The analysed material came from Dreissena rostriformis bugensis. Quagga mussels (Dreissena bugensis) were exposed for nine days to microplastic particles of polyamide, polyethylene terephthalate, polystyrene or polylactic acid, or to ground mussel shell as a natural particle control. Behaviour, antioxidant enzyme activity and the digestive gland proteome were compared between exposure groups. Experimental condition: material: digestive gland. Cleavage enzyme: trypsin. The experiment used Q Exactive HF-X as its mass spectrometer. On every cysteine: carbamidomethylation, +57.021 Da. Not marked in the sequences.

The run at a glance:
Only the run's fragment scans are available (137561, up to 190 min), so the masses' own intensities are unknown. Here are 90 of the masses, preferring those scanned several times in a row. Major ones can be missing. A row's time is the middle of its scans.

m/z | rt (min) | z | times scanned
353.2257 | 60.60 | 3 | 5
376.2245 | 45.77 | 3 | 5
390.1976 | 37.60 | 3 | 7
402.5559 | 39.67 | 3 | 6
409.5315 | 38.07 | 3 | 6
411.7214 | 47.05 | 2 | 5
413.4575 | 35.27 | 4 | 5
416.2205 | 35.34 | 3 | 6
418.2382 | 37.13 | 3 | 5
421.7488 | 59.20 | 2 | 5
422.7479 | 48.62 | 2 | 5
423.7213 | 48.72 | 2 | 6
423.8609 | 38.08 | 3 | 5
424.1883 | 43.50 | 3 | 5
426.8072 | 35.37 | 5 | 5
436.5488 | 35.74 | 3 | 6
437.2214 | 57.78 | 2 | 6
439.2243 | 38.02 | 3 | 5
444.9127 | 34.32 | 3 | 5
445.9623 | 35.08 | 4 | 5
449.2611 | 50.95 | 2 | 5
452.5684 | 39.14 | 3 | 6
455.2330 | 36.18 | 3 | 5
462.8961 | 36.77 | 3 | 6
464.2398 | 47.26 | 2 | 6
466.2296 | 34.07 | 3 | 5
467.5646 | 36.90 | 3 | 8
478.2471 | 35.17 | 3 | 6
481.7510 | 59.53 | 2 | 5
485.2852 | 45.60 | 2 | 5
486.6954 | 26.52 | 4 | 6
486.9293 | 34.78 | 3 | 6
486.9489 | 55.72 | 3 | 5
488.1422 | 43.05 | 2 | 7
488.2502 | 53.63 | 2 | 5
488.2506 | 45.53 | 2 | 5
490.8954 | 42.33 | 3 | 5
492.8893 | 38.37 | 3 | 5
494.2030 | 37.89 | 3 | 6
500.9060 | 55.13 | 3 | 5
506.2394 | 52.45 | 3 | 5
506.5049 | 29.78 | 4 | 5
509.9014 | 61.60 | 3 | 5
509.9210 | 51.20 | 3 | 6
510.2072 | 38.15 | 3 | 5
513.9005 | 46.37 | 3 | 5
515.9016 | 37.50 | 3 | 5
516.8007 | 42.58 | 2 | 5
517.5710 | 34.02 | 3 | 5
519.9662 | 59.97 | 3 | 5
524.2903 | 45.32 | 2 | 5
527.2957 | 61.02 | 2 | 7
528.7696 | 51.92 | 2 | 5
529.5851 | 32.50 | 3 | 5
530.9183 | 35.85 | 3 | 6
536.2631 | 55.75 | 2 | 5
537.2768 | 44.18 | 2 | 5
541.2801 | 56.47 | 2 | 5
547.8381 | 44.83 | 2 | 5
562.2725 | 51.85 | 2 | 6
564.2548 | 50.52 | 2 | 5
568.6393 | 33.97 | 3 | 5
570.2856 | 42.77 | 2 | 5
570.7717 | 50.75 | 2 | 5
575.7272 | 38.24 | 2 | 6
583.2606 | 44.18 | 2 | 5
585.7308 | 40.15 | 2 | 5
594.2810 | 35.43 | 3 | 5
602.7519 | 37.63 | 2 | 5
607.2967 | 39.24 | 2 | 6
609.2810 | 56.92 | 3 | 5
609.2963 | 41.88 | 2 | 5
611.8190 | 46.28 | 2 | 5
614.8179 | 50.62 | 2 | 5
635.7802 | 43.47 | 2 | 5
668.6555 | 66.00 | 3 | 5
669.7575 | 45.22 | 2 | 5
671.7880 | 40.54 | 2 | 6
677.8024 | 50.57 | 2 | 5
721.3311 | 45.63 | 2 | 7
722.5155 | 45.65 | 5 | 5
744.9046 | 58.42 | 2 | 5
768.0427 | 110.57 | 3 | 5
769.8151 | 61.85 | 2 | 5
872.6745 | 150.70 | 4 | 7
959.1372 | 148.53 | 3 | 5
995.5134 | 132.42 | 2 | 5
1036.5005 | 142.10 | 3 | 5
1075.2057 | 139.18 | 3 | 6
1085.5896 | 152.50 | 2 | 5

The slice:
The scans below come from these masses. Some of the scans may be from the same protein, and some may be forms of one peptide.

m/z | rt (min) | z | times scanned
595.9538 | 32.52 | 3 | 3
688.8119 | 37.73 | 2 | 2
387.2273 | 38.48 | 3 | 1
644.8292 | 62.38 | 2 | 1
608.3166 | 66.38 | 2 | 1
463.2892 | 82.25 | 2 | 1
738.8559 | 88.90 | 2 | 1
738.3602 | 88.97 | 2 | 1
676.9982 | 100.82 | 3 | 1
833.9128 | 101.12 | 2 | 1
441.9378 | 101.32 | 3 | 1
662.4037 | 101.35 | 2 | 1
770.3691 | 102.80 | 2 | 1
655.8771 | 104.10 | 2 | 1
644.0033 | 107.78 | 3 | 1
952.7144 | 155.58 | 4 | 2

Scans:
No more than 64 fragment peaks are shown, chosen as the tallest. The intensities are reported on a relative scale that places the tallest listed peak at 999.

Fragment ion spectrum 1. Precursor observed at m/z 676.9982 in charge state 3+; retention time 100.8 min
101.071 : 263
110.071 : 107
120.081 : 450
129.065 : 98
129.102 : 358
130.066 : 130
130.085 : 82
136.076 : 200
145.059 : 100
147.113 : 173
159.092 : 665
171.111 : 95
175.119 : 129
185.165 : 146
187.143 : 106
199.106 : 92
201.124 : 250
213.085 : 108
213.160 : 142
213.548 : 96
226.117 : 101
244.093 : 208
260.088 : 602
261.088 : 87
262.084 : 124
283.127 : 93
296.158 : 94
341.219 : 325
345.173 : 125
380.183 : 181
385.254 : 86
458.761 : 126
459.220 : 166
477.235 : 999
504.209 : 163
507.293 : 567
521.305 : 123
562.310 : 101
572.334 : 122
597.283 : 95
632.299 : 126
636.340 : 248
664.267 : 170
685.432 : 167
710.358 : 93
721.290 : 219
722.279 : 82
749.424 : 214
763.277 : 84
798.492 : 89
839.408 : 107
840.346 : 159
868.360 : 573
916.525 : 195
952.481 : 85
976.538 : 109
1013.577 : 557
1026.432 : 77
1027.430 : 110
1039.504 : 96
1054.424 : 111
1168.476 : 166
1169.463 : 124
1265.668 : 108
Possible sequences: no reliable match

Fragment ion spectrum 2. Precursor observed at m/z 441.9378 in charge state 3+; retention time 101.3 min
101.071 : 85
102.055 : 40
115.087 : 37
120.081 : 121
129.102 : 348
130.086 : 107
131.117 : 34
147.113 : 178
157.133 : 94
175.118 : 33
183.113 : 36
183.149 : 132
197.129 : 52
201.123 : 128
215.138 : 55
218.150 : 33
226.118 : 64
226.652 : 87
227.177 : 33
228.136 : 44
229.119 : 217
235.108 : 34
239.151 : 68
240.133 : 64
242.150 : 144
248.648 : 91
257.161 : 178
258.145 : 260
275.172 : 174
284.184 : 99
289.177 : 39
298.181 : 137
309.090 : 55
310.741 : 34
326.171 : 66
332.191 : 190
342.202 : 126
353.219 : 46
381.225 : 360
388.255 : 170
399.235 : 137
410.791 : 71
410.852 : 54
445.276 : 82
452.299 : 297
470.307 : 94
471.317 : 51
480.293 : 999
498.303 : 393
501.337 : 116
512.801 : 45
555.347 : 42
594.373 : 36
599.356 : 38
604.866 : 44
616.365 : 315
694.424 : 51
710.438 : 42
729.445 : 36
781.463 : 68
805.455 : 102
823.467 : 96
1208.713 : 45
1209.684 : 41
Possible sequences:
#1 ELRVPIDLLQK - near certain, 99%
From: pyridoxal 5'-phosphate synthase (glutamine hydrolyzing) (DPMN_018350, A0A9D4S8A4, Dreissena polymorpha)
Ion assignments:
101.071	imm Q
102.055	a1
129.102	y1-H2O
130.086	y1-NH3
147.113	y1
197.129	VP internal
201.123	ID-CO internal
215.138	a2
227.177	LL internal
229.119	ID internal
242.150	LQ internal
257.161	y2-H2O
258.145	y2-NH3
275.172	y2
289.177	b5-H2O^2
298.181	b5^2
326.171	PID internal
342.202	IDL internal
381.225	b3-H2O
388.255	y3
399.235	b3
470.307	a4
480.293	b4-H2O
498.303	b4
501.337	y4
616.365	y5
729.445	y6
805.455	b7-H2O
823.467	b7

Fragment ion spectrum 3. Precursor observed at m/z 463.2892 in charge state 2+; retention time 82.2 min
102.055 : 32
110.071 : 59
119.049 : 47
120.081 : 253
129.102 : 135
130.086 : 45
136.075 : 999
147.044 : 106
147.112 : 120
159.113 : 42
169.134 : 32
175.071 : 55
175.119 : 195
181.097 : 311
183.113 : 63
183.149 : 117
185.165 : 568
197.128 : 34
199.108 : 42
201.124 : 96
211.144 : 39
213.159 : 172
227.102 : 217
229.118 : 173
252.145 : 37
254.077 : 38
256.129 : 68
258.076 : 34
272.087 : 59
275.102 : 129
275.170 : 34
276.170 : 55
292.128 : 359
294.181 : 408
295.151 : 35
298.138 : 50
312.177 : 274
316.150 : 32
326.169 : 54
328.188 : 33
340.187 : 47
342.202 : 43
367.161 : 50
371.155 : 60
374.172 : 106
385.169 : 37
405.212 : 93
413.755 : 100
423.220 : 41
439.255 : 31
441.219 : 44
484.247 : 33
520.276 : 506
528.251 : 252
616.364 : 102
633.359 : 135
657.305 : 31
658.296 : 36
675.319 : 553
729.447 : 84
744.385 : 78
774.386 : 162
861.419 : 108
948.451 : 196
Compared with scan 2, the neutral mass is about 398.23 Da lighter. Shared peaks include scan 2's y1, y2, y5 and y6.
Possible sequences:
#1 VPIDLLQK - very likely, 90%
From: pyridoxal 5'-phosphate synthase (glutamine hydrolyzing) (DPMN_018350, A0A9D4S8A4, Dreissena polymorpha)
Ion assignments:
129.102	y1-H2O
130.086	y1-NH3
147.112	y1
169.134	a2
197.128	b2
275.170	y2
413.755	y7^2
616.364	y5
729.447	y6
Probable co-eluting peptide: YQIPEFK (2+), giving b2 292.128, y2 294.181, b3 405.212, y3 423.220, y4 520.276, y5 633.359

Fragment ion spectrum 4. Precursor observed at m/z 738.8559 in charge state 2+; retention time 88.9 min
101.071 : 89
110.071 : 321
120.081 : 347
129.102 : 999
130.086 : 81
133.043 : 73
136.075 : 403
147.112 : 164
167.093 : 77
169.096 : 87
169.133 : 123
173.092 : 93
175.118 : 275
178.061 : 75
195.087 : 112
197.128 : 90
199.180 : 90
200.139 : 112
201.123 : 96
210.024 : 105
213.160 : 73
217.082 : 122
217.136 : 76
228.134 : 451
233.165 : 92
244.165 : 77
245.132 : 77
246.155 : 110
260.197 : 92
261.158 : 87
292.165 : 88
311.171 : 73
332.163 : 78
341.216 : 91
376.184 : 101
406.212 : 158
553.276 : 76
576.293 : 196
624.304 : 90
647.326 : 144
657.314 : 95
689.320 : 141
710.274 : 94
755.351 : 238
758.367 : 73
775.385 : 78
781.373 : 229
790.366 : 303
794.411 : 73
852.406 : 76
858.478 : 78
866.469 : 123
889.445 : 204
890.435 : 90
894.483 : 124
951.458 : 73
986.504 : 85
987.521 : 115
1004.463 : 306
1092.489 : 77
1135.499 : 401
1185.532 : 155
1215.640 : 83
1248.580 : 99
Possible sequences:
#1 GGIIMDVTNAEEAR at M+1 - very likely, 90%
From: pyridoxal 5'-phosphate synthase (glutamine hydrolyzing) (DPMN_018350, A0A9D4S8A4, Dreissena polymorpha)
Ion assignments:
175.118	y1
200.139	a3
228.134	b3
246.155	y2
341.216	b4
689.320	y6
790.366	y7
889.445	y8
1004.463	y9
1135.499	y10
1248.580	y11

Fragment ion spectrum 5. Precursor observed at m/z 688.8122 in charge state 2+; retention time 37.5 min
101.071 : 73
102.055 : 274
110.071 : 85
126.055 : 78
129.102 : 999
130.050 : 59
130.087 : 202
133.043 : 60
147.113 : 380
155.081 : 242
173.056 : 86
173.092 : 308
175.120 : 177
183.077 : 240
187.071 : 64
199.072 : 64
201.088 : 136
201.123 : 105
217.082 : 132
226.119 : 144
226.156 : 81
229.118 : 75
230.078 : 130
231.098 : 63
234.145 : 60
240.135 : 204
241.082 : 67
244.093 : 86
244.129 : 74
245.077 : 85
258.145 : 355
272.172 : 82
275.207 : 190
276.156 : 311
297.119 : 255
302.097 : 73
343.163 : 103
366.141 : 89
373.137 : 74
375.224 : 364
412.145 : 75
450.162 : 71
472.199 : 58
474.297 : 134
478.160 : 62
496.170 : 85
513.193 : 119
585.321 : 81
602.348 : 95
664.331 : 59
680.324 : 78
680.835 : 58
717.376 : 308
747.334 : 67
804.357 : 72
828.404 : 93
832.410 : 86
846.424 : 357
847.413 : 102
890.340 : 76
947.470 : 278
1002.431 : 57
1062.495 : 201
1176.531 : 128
Possible sequences:
#1 EANDTEDQVVEK - near certain, 99%
From: PX domain-containing protein (DPMN_036168, A0A9D4MB20, Dreissena polymorpha)
Ion assignments:
101.071	imm Q
102.055	a1
129.102	y1-H2O
130.087	y1-NH3
147.113	y1
173.092	a2
183.077	b2-H2O
199.072	DT-H2O internal
201.088	b2
201.123	VE-CO internal
217.082	DT internal
229.118	VE internal
230.078	ND internal
231.098	TE internal
244.093	DQ internal
245.077	ED internal
258.145	y2-H2O
276.156	y2
297.119	b3-H2O
343.163	DQV internal
373.137	EDQ internal
375.224	y3
412.145	b4-H2O
474.297	y4
513.193	b5-H2O
585.321	y5-NH3
602.348	y5
717.376	y6
828.404	y7-H2O
846.424	y7
947.470	y8
1062.495	y9
1176.531	y10

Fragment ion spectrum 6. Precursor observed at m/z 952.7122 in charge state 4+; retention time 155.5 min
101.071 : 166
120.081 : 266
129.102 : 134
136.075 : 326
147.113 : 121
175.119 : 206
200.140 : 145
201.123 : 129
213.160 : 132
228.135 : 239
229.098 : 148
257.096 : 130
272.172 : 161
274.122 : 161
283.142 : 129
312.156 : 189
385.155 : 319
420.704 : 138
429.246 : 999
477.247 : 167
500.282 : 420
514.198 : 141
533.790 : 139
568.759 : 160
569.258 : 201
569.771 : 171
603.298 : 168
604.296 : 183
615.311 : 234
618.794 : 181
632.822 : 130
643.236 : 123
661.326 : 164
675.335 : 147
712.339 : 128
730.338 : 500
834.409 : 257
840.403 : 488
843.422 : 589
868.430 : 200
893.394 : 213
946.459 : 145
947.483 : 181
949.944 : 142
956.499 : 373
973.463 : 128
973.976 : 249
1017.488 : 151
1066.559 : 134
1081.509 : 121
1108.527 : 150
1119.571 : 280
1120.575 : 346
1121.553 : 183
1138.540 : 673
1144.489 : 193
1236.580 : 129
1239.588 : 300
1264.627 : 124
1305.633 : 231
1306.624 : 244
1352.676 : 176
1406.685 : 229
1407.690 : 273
Possible sequences:
#1 VGHFAEAQILESLGVDMVDESEVLTPADETNHINK - very likely, 90%
From: pyridoxal 5'-phosphate synthase (glutamine hydrolyzing) (DPMN_018350, A0A9D4S8A4, Dreissena polymorpha)
Ion assignments:
101.071	imm Q
120.081	imm F
129.102	a2
147.113	y1
312.156	b6-H2O^2
420.704	b8^2
477.247	b9^2
533.790	b10^2
569.771	y10^2
632.822	b12-H2O^2
712.339	b7
834.409	y15^2
840.403	b8
1066.559	b10
1138.540	y10
1239.588	y11
1264.627	b12-H2O
1352.676	y12

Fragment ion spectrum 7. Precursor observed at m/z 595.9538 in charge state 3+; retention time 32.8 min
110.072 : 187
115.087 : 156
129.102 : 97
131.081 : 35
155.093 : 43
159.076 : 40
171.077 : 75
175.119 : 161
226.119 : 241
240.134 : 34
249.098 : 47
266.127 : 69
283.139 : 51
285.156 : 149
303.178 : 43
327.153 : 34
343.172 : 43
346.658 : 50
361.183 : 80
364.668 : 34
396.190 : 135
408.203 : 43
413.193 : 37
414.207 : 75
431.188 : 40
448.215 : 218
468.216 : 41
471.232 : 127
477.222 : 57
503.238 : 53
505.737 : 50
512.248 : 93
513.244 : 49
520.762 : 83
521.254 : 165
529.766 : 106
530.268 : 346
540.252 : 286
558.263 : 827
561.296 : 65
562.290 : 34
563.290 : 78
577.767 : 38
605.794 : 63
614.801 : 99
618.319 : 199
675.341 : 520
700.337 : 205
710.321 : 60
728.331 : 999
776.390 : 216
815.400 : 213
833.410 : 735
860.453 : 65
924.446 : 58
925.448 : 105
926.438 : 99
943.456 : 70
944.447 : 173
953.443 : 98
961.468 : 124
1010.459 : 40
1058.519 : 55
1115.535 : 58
Possible sequences: no confident match

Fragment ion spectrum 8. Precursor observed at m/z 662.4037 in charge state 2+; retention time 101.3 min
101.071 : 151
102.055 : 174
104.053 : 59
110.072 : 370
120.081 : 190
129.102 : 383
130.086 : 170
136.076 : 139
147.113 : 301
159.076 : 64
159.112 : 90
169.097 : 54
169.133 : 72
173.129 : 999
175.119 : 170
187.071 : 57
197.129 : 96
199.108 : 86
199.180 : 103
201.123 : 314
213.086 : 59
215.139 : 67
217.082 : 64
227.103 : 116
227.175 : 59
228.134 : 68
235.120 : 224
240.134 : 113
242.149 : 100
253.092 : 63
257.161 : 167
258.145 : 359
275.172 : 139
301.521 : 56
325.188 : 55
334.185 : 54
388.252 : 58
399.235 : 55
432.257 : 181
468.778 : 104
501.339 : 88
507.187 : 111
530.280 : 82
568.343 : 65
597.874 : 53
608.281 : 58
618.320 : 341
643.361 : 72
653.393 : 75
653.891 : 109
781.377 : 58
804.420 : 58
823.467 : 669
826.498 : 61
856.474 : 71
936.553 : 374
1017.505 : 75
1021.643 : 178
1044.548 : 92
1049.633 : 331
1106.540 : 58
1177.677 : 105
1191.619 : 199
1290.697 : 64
Same neutral mass as scan 2, in a different charge state and at about the same time. The peaks in common include scan 2's b3, b7, y1, y2, y3 and y4.
Possible sequences:
#1 ELRVPIDLLQK - near certain, 99%
From: pyridoxal 5'-phosphate synthase (glutamine hydrolyzing) (DPMN_018350, A0A9D4S8A4, Dreissena polymorpha)
Ion assignments:
101.071	imm Q
102.055	a1
129.102	y1-H2O
130.086	y1-NH3
147.113	y1
215.139	a2
257.161	y2-H2O
258.145	y2-NH3
275.172	y2
388.252	y3
399.235	b3
468.778	b8^2
501.339	y4
597.874	y10^2
653.393	prec-H2O^2
653.891	prec-NH3^2
823.467	b7
826.498	y7
936.553	b8
1021.643	a9
1049.633	b9
1177.677	b10

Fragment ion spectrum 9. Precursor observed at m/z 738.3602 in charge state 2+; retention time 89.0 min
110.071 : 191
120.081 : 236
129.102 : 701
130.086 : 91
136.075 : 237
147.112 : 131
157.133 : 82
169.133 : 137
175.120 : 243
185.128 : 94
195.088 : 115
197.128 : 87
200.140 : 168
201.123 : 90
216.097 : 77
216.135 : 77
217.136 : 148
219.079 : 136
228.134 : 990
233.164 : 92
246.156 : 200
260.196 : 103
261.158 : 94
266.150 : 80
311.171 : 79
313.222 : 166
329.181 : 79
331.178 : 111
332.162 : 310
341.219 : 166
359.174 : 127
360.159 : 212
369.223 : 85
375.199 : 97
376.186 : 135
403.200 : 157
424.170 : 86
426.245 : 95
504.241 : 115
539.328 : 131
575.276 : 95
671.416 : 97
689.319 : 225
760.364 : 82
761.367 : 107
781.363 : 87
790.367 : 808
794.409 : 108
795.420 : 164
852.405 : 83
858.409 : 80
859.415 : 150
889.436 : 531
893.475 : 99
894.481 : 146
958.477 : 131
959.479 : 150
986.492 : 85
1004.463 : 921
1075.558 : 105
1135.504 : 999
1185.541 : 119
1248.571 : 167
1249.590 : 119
Possible sequences:
#1 GGIIMDVTNAEEAR - near certain, 99%
From: pyridoxal 5'-phosphate synthase (glutamine hydrolyzing) (DPMN_018350, A0A9D4S8A4, Dreissena polymorpha)
Ion assignments:
175.120	y1
200.140	a3
201.123	VT internal
216.097	TN internal
228.134	b3
246.156	y2
313.222	a4
341.219	b4
360.159	IMD internal
375.199	y3
504.241	y4
575.276	y5
689.319	y6
790.367	y7
889.436	y8
1004.463	y9
1135.504	y10

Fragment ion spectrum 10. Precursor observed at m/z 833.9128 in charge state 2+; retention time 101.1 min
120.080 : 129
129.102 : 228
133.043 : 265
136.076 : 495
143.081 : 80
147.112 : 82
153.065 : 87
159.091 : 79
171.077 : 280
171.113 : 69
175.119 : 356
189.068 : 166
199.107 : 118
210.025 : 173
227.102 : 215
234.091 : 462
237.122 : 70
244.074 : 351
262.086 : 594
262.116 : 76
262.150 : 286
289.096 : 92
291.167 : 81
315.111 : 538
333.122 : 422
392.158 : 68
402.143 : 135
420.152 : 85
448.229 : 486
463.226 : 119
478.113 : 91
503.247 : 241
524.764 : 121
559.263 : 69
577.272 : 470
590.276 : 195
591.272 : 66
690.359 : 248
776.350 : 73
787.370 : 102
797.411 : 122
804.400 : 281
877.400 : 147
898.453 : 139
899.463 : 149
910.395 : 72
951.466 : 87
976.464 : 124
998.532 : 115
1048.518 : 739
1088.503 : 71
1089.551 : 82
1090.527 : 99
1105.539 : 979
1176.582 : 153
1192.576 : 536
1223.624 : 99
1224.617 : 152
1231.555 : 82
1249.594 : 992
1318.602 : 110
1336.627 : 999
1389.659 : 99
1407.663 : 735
Possible sequences:
#1 YGGGGVSLVTWSPDGSK - very likely, 90%
From: Aladin seven-bladed propeller domain-containing protein (DPMN_057688, A0A9D4C0M4, Dreissena polymorpha)
Ion assignments:
129.102	y1-H2O
136.076	imm Y
147.112	y1
159.091	imm W
291.167	y3
392.158	b5
503.247	y5
590.276	y6
776.350	y7
877.400	y8
976.464	y9
1089.551	y10
1176.582	y11
Probable co-eluting peptide: CTASGSGPFNIEWSR (2+), giving y1 175.119, b2 262.086, y2 262.150, b3 333.122, b4 420.152, y3 448.229, y4 577.272, y6 804.400, y7 951.466, y8 1048.518, y9 1105.539, y10 1192.576, y11 1249.594, y12 1336.627, y13 1407.663

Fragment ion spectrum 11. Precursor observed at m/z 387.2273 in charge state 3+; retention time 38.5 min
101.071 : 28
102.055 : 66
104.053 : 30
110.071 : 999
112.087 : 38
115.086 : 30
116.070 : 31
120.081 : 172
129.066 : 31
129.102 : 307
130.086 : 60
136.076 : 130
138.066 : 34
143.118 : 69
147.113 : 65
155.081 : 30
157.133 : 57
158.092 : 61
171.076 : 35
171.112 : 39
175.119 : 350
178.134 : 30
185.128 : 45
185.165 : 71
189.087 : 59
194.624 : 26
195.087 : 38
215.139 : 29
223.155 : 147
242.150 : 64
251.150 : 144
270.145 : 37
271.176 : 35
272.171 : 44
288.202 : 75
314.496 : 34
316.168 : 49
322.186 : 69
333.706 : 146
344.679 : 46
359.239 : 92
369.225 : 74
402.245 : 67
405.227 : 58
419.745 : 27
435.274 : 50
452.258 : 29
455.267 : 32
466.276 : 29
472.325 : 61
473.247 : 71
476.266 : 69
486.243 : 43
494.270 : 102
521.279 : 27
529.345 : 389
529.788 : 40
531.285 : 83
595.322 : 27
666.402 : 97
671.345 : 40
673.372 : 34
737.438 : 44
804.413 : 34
Possible sequences:
#1 HLATAHGLAIR - near certain, 99%
From: Uncharacterized protein (DPMN_101704, A0A9D4LI85, Dreissena polymorpha)
Ion assignments:
110.071	imm H
112.087	imm R-NH3
143.118	GL-CO internal
157.133	LA-CO internal
158.092	y1-NH3
171.112	GL internal
175.119	y1
185.128	LA internal
195.087	HG internal
223.155	a2
242.150	GLA internal
251.150	b2
271.176	y2-NH3
288.202	y2
316.168	b6^2
322.186	b3
333.706	y6^2
344.679	b7^2
359.239	y3
369.225	y7^2
405.227	b4-H2O
419.745	y8^2
455.267	y9^2
466.276	a5
472.325	y4
476.266	b5-H2O
494.270	b5
529.345	y5
666.402	y6
737.438	y7

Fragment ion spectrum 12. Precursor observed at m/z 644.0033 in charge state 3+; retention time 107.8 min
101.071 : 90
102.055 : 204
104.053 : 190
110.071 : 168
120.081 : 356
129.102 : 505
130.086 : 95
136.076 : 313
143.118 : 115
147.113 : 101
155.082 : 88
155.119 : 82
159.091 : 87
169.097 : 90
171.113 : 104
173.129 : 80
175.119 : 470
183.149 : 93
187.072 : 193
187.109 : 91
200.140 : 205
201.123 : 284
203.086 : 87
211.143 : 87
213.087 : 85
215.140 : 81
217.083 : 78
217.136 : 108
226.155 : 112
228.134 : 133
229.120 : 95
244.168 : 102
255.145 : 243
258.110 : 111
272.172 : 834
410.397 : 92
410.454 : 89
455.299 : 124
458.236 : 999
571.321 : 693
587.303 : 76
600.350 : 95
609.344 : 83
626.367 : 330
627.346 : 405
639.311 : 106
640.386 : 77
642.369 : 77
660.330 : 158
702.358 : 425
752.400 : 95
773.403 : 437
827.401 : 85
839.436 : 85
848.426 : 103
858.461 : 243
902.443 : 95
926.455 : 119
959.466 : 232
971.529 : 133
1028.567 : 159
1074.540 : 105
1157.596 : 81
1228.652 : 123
Possible sequences:
#1 KLAELSTDLGQ(deam)AMLGEPR - near certain, 99%
From: pyridoxal 5'-phosphate synthase (glutamine hydrolyzing) (DPMN_018350, A0A9D4S8A4, Dreissena polymorpha)
Ion assignments:
102.055	imm E
104.053	imm M
143.118	LG-CO internal
171.113	LG internal
173.129	LS-CO internal
175.119	y1
187.072	GQ(deam) internal
201.123	LS internal
203.086	AM internal
217.083	TD internal
229.120	DL internal
255.145	y2-NH3
258.110	GQ(deam)A internal
272.172	y2
458.236	y4
571.321	y5
702.358	y6
773.403	y7
858.461	b8
902.443	y8
959.466	y9
971.529	b9
1028.567	b10
1157.596	b11
1228.652	b12

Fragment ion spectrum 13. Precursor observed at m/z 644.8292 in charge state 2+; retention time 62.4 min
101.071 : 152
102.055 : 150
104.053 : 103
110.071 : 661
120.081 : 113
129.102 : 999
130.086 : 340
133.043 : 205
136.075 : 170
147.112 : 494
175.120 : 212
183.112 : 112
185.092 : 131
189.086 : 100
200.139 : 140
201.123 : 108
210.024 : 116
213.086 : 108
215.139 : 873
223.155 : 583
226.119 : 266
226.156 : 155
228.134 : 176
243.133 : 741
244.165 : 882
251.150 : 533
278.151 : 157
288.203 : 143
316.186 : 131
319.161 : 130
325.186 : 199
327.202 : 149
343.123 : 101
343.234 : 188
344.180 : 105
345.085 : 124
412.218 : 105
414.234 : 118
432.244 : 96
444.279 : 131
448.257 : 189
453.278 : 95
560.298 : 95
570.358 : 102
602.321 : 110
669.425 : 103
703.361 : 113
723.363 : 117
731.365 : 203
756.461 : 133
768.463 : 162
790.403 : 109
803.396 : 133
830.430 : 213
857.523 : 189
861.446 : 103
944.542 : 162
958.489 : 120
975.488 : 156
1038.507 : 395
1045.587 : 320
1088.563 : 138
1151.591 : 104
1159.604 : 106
Possible sequences:
#1 HLSVEYGALGDK - near certain, 99%
From: PX domain-containing protein (DPMN_036168, A0A9D4MB20, Dreissena polymorpha)
Ion assignments:
102.055	imm E
110.071	imm H
129.102	y1-H2O
130.086	y1-NH3
136.075	imm Y
147.112	y1
223.155	a2
251.150	b2
319.161	y3
414.234	y4-H2O
432.244	y4
560.298	y6
723.363	y7
1038.507	y10
1151.591	y11
Probable co-eluting peptide: IETSTSVQVVPK (2+), giving b2 243.133, y2 244.165, y3 343.234, b3 344.180, y5 570.358, y6 669.425, y7 756.461, y9 944.542, y10 1045.587

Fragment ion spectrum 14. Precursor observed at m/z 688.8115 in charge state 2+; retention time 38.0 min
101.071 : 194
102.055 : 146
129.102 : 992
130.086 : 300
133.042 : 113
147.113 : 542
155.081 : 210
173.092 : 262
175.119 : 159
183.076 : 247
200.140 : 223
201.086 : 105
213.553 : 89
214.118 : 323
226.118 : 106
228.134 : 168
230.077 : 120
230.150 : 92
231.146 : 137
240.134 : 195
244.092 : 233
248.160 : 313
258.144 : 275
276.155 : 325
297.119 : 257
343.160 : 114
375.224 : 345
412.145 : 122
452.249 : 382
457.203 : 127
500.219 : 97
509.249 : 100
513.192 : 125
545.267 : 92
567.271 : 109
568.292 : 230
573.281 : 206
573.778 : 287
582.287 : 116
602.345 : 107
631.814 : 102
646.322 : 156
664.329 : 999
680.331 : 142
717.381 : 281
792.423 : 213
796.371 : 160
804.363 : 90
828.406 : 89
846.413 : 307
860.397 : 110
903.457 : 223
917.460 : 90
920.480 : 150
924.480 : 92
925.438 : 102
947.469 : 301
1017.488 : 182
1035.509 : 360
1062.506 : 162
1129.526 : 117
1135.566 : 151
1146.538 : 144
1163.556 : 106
Same precursor as scan 5 and at about the same time. Shared peaks include scan 5's y1, y2, y3, y5, y6, y7, y8 and y9.
Possible sequences:
#1 EANDTEDQVVEK - near certain, 99%
From: PX domain-containing protein (DPMN_036168, A0A9D4MB20, Dreissena polymorpha)
Ion assignments:
101.071	imm Q
102.055	a1
129.102	y1-H2O
130.086	y1-NH3
147.113	y1
173.092	a2
183.076	b2-H2O
201.086	b2
258.144	y2-H2O
276.155	y2
297.119	b3-H2O
343.160	DQV internal
375.224	y3
412.145	b4-H2O
513.192	b5-H2O
602.345	y5
717.381	y6
828.406	y7-H2O
846.413	y7
947.469	y8
1062.506	y9
Probable co-eluting peptide: GGVQDQKPDGFTK (2+), giving b3 214.118, y2 248.160, y4 452.249, b5 457.203, y6 664.329, y7 792.423, y8 920.480, b9 925.438, y9 1035.509, b11 1129.526

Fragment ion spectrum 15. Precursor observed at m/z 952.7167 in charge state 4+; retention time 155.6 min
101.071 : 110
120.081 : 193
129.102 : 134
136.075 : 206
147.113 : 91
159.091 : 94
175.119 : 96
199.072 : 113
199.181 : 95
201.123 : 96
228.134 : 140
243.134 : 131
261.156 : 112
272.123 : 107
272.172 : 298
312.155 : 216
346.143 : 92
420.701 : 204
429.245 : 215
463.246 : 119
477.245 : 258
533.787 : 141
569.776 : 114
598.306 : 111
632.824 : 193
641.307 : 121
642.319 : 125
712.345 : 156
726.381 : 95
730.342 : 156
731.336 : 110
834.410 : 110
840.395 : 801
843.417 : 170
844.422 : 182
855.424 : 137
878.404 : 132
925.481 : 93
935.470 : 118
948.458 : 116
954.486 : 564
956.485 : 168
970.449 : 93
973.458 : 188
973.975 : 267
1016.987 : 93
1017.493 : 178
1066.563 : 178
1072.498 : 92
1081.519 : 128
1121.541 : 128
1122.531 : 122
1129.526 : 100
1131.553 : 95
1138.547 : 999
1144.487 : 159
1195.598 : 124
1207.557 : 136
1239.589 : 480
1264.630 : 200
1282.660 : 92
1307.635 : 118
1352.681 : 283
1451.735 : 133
The same precursor as scan 6 and at about the same time. Recurring here: scan 6's b10, b10^2, y1, y10, y10^2, y11, y12 and y15^2.
Possible sequences:
#1 VGHFAEAQILESLGVDMVDESEVLTPADETNHINK - near certain, 99%
From: pyridoxal 5'-phosphate synthase (glutamine hydrolyzing) (DPMN_018350, A0A9D4S8A4, Dreissena polymorpha)
Ion assignments:
101.071	imm Q
120.081	imm F
129.102	a2
147.113	y1
201.123	SL internal
228.134	IN internal
243.134	LE internal
261.156	y2
272.123	AEA internal
312.155	b6-H2O^2
346.143	VDM internal
420.701	b8^2
477.245	b9^2
533.787	b10^2
569.776	y10^2
598.306	b11^2
632.824	b12-H2O^2
641.307	b6
712.345	b7
726.381	y6
834.410	y15^2
840.395	b8
855.424	y7
935.470	b9-H2O
948.458	prec-NH3^4
970.449	y8
1066.563	b10
1138.547	y10
1195.598	b11
1239.589	y11
1264.630	b12-H2O
1282.660	b12
1352.681	y12
1451.735	y13

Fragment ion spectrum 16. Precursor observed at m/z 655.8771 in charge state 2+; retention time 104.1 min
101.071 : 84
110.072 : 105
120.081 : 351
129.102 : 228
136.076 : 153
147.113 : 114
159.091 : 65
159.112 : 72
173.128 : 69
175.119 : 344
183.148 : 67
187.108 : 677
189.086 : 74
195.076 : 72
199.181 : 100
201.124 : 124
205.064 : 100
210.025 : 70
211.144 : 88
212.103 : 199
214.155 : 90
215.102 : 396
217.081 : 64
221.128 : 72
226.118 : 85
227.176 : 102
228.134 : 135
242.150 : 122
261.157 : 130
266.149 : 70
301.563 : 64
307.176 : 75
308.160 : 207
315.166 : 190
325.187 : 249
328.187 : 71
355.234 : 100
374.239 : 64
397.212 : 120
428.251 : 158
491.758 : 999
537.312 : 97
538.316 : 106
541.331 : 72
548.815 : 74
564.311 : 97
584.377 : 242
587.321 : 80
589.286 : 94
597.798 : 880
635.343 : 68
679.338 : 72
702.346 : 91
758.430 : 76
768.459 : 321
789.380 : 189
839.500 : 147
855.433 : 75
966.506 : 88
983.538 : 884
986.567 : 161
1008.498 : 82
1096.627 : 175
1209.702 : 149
Possible sequences: no reliable match

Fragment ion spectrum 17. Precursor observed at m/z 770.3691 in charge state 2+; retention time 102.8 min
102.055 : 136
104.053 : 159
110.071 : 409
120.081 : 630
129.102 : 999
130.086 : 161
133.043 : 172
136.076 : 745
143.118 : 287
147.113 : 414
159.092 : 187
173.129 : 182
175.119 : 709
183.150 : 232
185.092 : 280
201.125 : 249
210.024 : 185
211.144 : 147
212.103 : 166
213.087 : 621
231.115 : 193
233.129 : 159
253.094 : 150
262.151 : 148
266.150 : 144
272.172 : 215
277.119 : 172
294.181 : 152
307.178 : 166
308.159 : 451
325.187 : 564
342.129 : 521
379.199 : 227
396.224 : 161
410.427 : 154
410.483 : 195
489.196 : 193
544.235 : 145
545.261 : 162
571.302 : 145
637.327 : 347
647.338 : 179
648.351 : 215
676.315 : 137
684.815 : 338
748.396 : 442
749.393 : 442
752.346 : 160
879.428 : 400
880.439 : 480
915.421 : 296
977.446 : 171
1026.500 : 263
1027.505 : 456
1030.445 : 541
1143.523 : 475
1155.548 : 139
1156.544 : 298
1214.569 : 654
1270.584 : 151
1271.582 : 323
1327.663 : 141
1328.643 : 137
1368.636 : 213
Possible sequences:
#1 GIPDEFMTSNLASR at M+2 - near certain, 99%
From: PX domain-containing protein (DPMN_036168, A0A9D4MB20, Dreissena polymorpha)
Ion assignments:
102.055	imm E
104.053	imm M
120.081	imm F
143.118	a2
175.119	y1
262.151	y2
647.338	y6
748.396	y7
749.393	y7 13C
879.428	y8
880.439	y8 13C
1026.500	y9
1027.505	y9 13C
1155.548	y10
1156.544	y10 13C
1270.584	y11
1271.582	y11 13C

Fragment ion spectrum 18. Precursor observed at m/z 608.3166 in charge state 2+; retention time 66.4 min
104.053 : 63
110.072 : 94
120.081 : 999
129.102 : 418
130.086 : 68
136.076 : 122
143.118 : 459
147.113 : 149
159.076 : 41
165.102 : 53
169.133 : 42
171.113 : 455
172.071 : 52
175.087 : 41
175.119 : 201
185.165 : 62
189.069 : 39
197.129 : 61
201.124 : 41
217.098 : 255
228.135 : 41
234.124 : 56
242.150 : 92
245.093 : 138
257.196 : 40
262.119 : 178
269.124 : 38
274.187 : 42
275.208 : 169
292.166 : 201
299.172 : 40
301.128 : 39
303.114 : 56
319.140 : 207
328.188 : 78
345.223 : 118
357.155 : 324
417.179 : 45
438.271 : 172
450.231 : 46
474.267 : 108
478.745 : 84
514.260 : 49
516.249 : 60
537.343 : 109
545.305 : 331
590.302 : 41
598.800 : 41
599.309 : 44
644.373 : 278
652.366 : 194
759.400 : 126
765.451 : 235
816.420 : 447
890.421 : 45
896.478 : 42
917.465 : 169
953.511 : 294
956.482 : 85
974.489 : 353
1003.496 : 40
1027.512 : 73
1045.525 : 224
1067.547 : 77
Possible sequences:
#1 GLAGTGDVAEAVR - near certain, 99%
From: pyridoxal 5'-phosphate synthase (glutamine hydrolyzing) (DPMN_018350, A0A9D4S8A4, Dreissena polymorpha)
Ion assignments:
143.118	a2
159.076	GT internal
171.113	b2
175.119	y1
242.150	b3
274.187	y2
299.172	b4
345.223	y3
450.231	y9-H2O^2
474.267	y4
478.745	y10-H2O^2
514.260	y11-H2O^2
545.305	y5
599.309	prec-H2O^2
644.373	y6
759.400	y7
816.420	y8
917.465	y9
956.482	y10-H2O
974.489	y10
1027.512	y11-H2O
1045.525	y11

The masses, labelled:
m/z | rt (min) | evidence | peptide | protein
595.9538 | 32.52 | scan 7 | unassigned | -
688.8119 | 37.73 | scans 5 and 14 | EANDTEDQVVEK | PX domain-containing protein (A0A9D4MB20)
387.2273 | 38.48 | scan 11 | HLATAHGLAIR | Uncharacterized protein (A0A9D4LI85)
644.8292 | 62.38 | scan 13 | HLSVEYGALGDK | PX domain-containing protein (A0A9D4MB20)
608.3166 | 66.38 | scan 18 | GLAGTGDVAEAVR | pyridoxal 5'-phosphate synthase (glutamine hydrolyzing) (A0A9D4S8A4)
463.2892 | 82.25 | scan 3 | VPIDLLQK | pyridoxal 5'-phosphate synthase (glutamine hydrolyzing) (A0A9D4S8A4)
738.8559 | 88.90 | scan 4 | GGIIMDVTNAEEAR at M+1 | pyridoxal 5'-phosphate synthase (glutamine hydrolyzing) (A0A9D4S8A4)
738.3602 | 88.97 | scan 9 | GGIIMDVTNAEEAR | pyridoxal 5'-phosphate synthase (glutamine hydrolyzing) (A0A9D4S8A4)
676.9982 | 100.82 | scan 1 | unassigned | -
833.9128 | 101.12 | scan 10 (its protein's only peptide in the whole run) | YGGGGVSLVTWSPDGSK | Aladin seven-bladed propeller domain-containing protein (A0A9D4C0M4) (rests on one peptide)
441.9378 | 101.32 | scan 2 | ELRVPIDLLQK | pyridoxal 5'-phosphate synthase (glutamine hydrolyzing) (A0A9D4S8A4)
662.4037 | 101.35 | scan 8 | ELRVPIDLLQK | pyridoxal 5'-phosphate synthase (glutamine hydrolyzing) (A0A9D4S8A4)
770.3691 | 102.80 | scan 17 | GIPDEFMTSNLASR at M+2 | PX domain-containing protein (A0A9D4MB20)
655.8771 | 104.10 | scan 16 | unassigned | -
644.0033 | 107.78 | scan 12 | KLAELSTDLGQ(deam)AMLGEPR | pyridoxal 5'-phosphate synthase (glutamine hydrolyzing) (A0A9D4S8A4)
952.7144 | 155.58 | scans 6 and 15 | VGHFAEAQILESLGVDMVDESEVLTPADETNHINK | pyridoxal 5'-phosphate synthase (glutamine hydrolyzing) (A0A9D4S8A4)

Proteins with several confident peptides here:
- Scans 2, 3, 4, 6, 8, 9, 12, 15 and 18: 6 peptides of pyridoxal 5'-phosphate synthase (glutamine hydrolyzing) (DPMN_018350, A0A9D4S8A4, Dreissena polymorpha). These scans cover residues 41-54, 106-140, 172-184, 210-220 and 285-302 of its 337 residues.
- Scans 5, 13, 14 and 17: 3 peptides of PX domain-containing protein (DPMN_036168, A0A9D4MB20, Dreissena polymorpha). These scans cover residues 201-214, 299-310 and 314-325 of its 475 residues.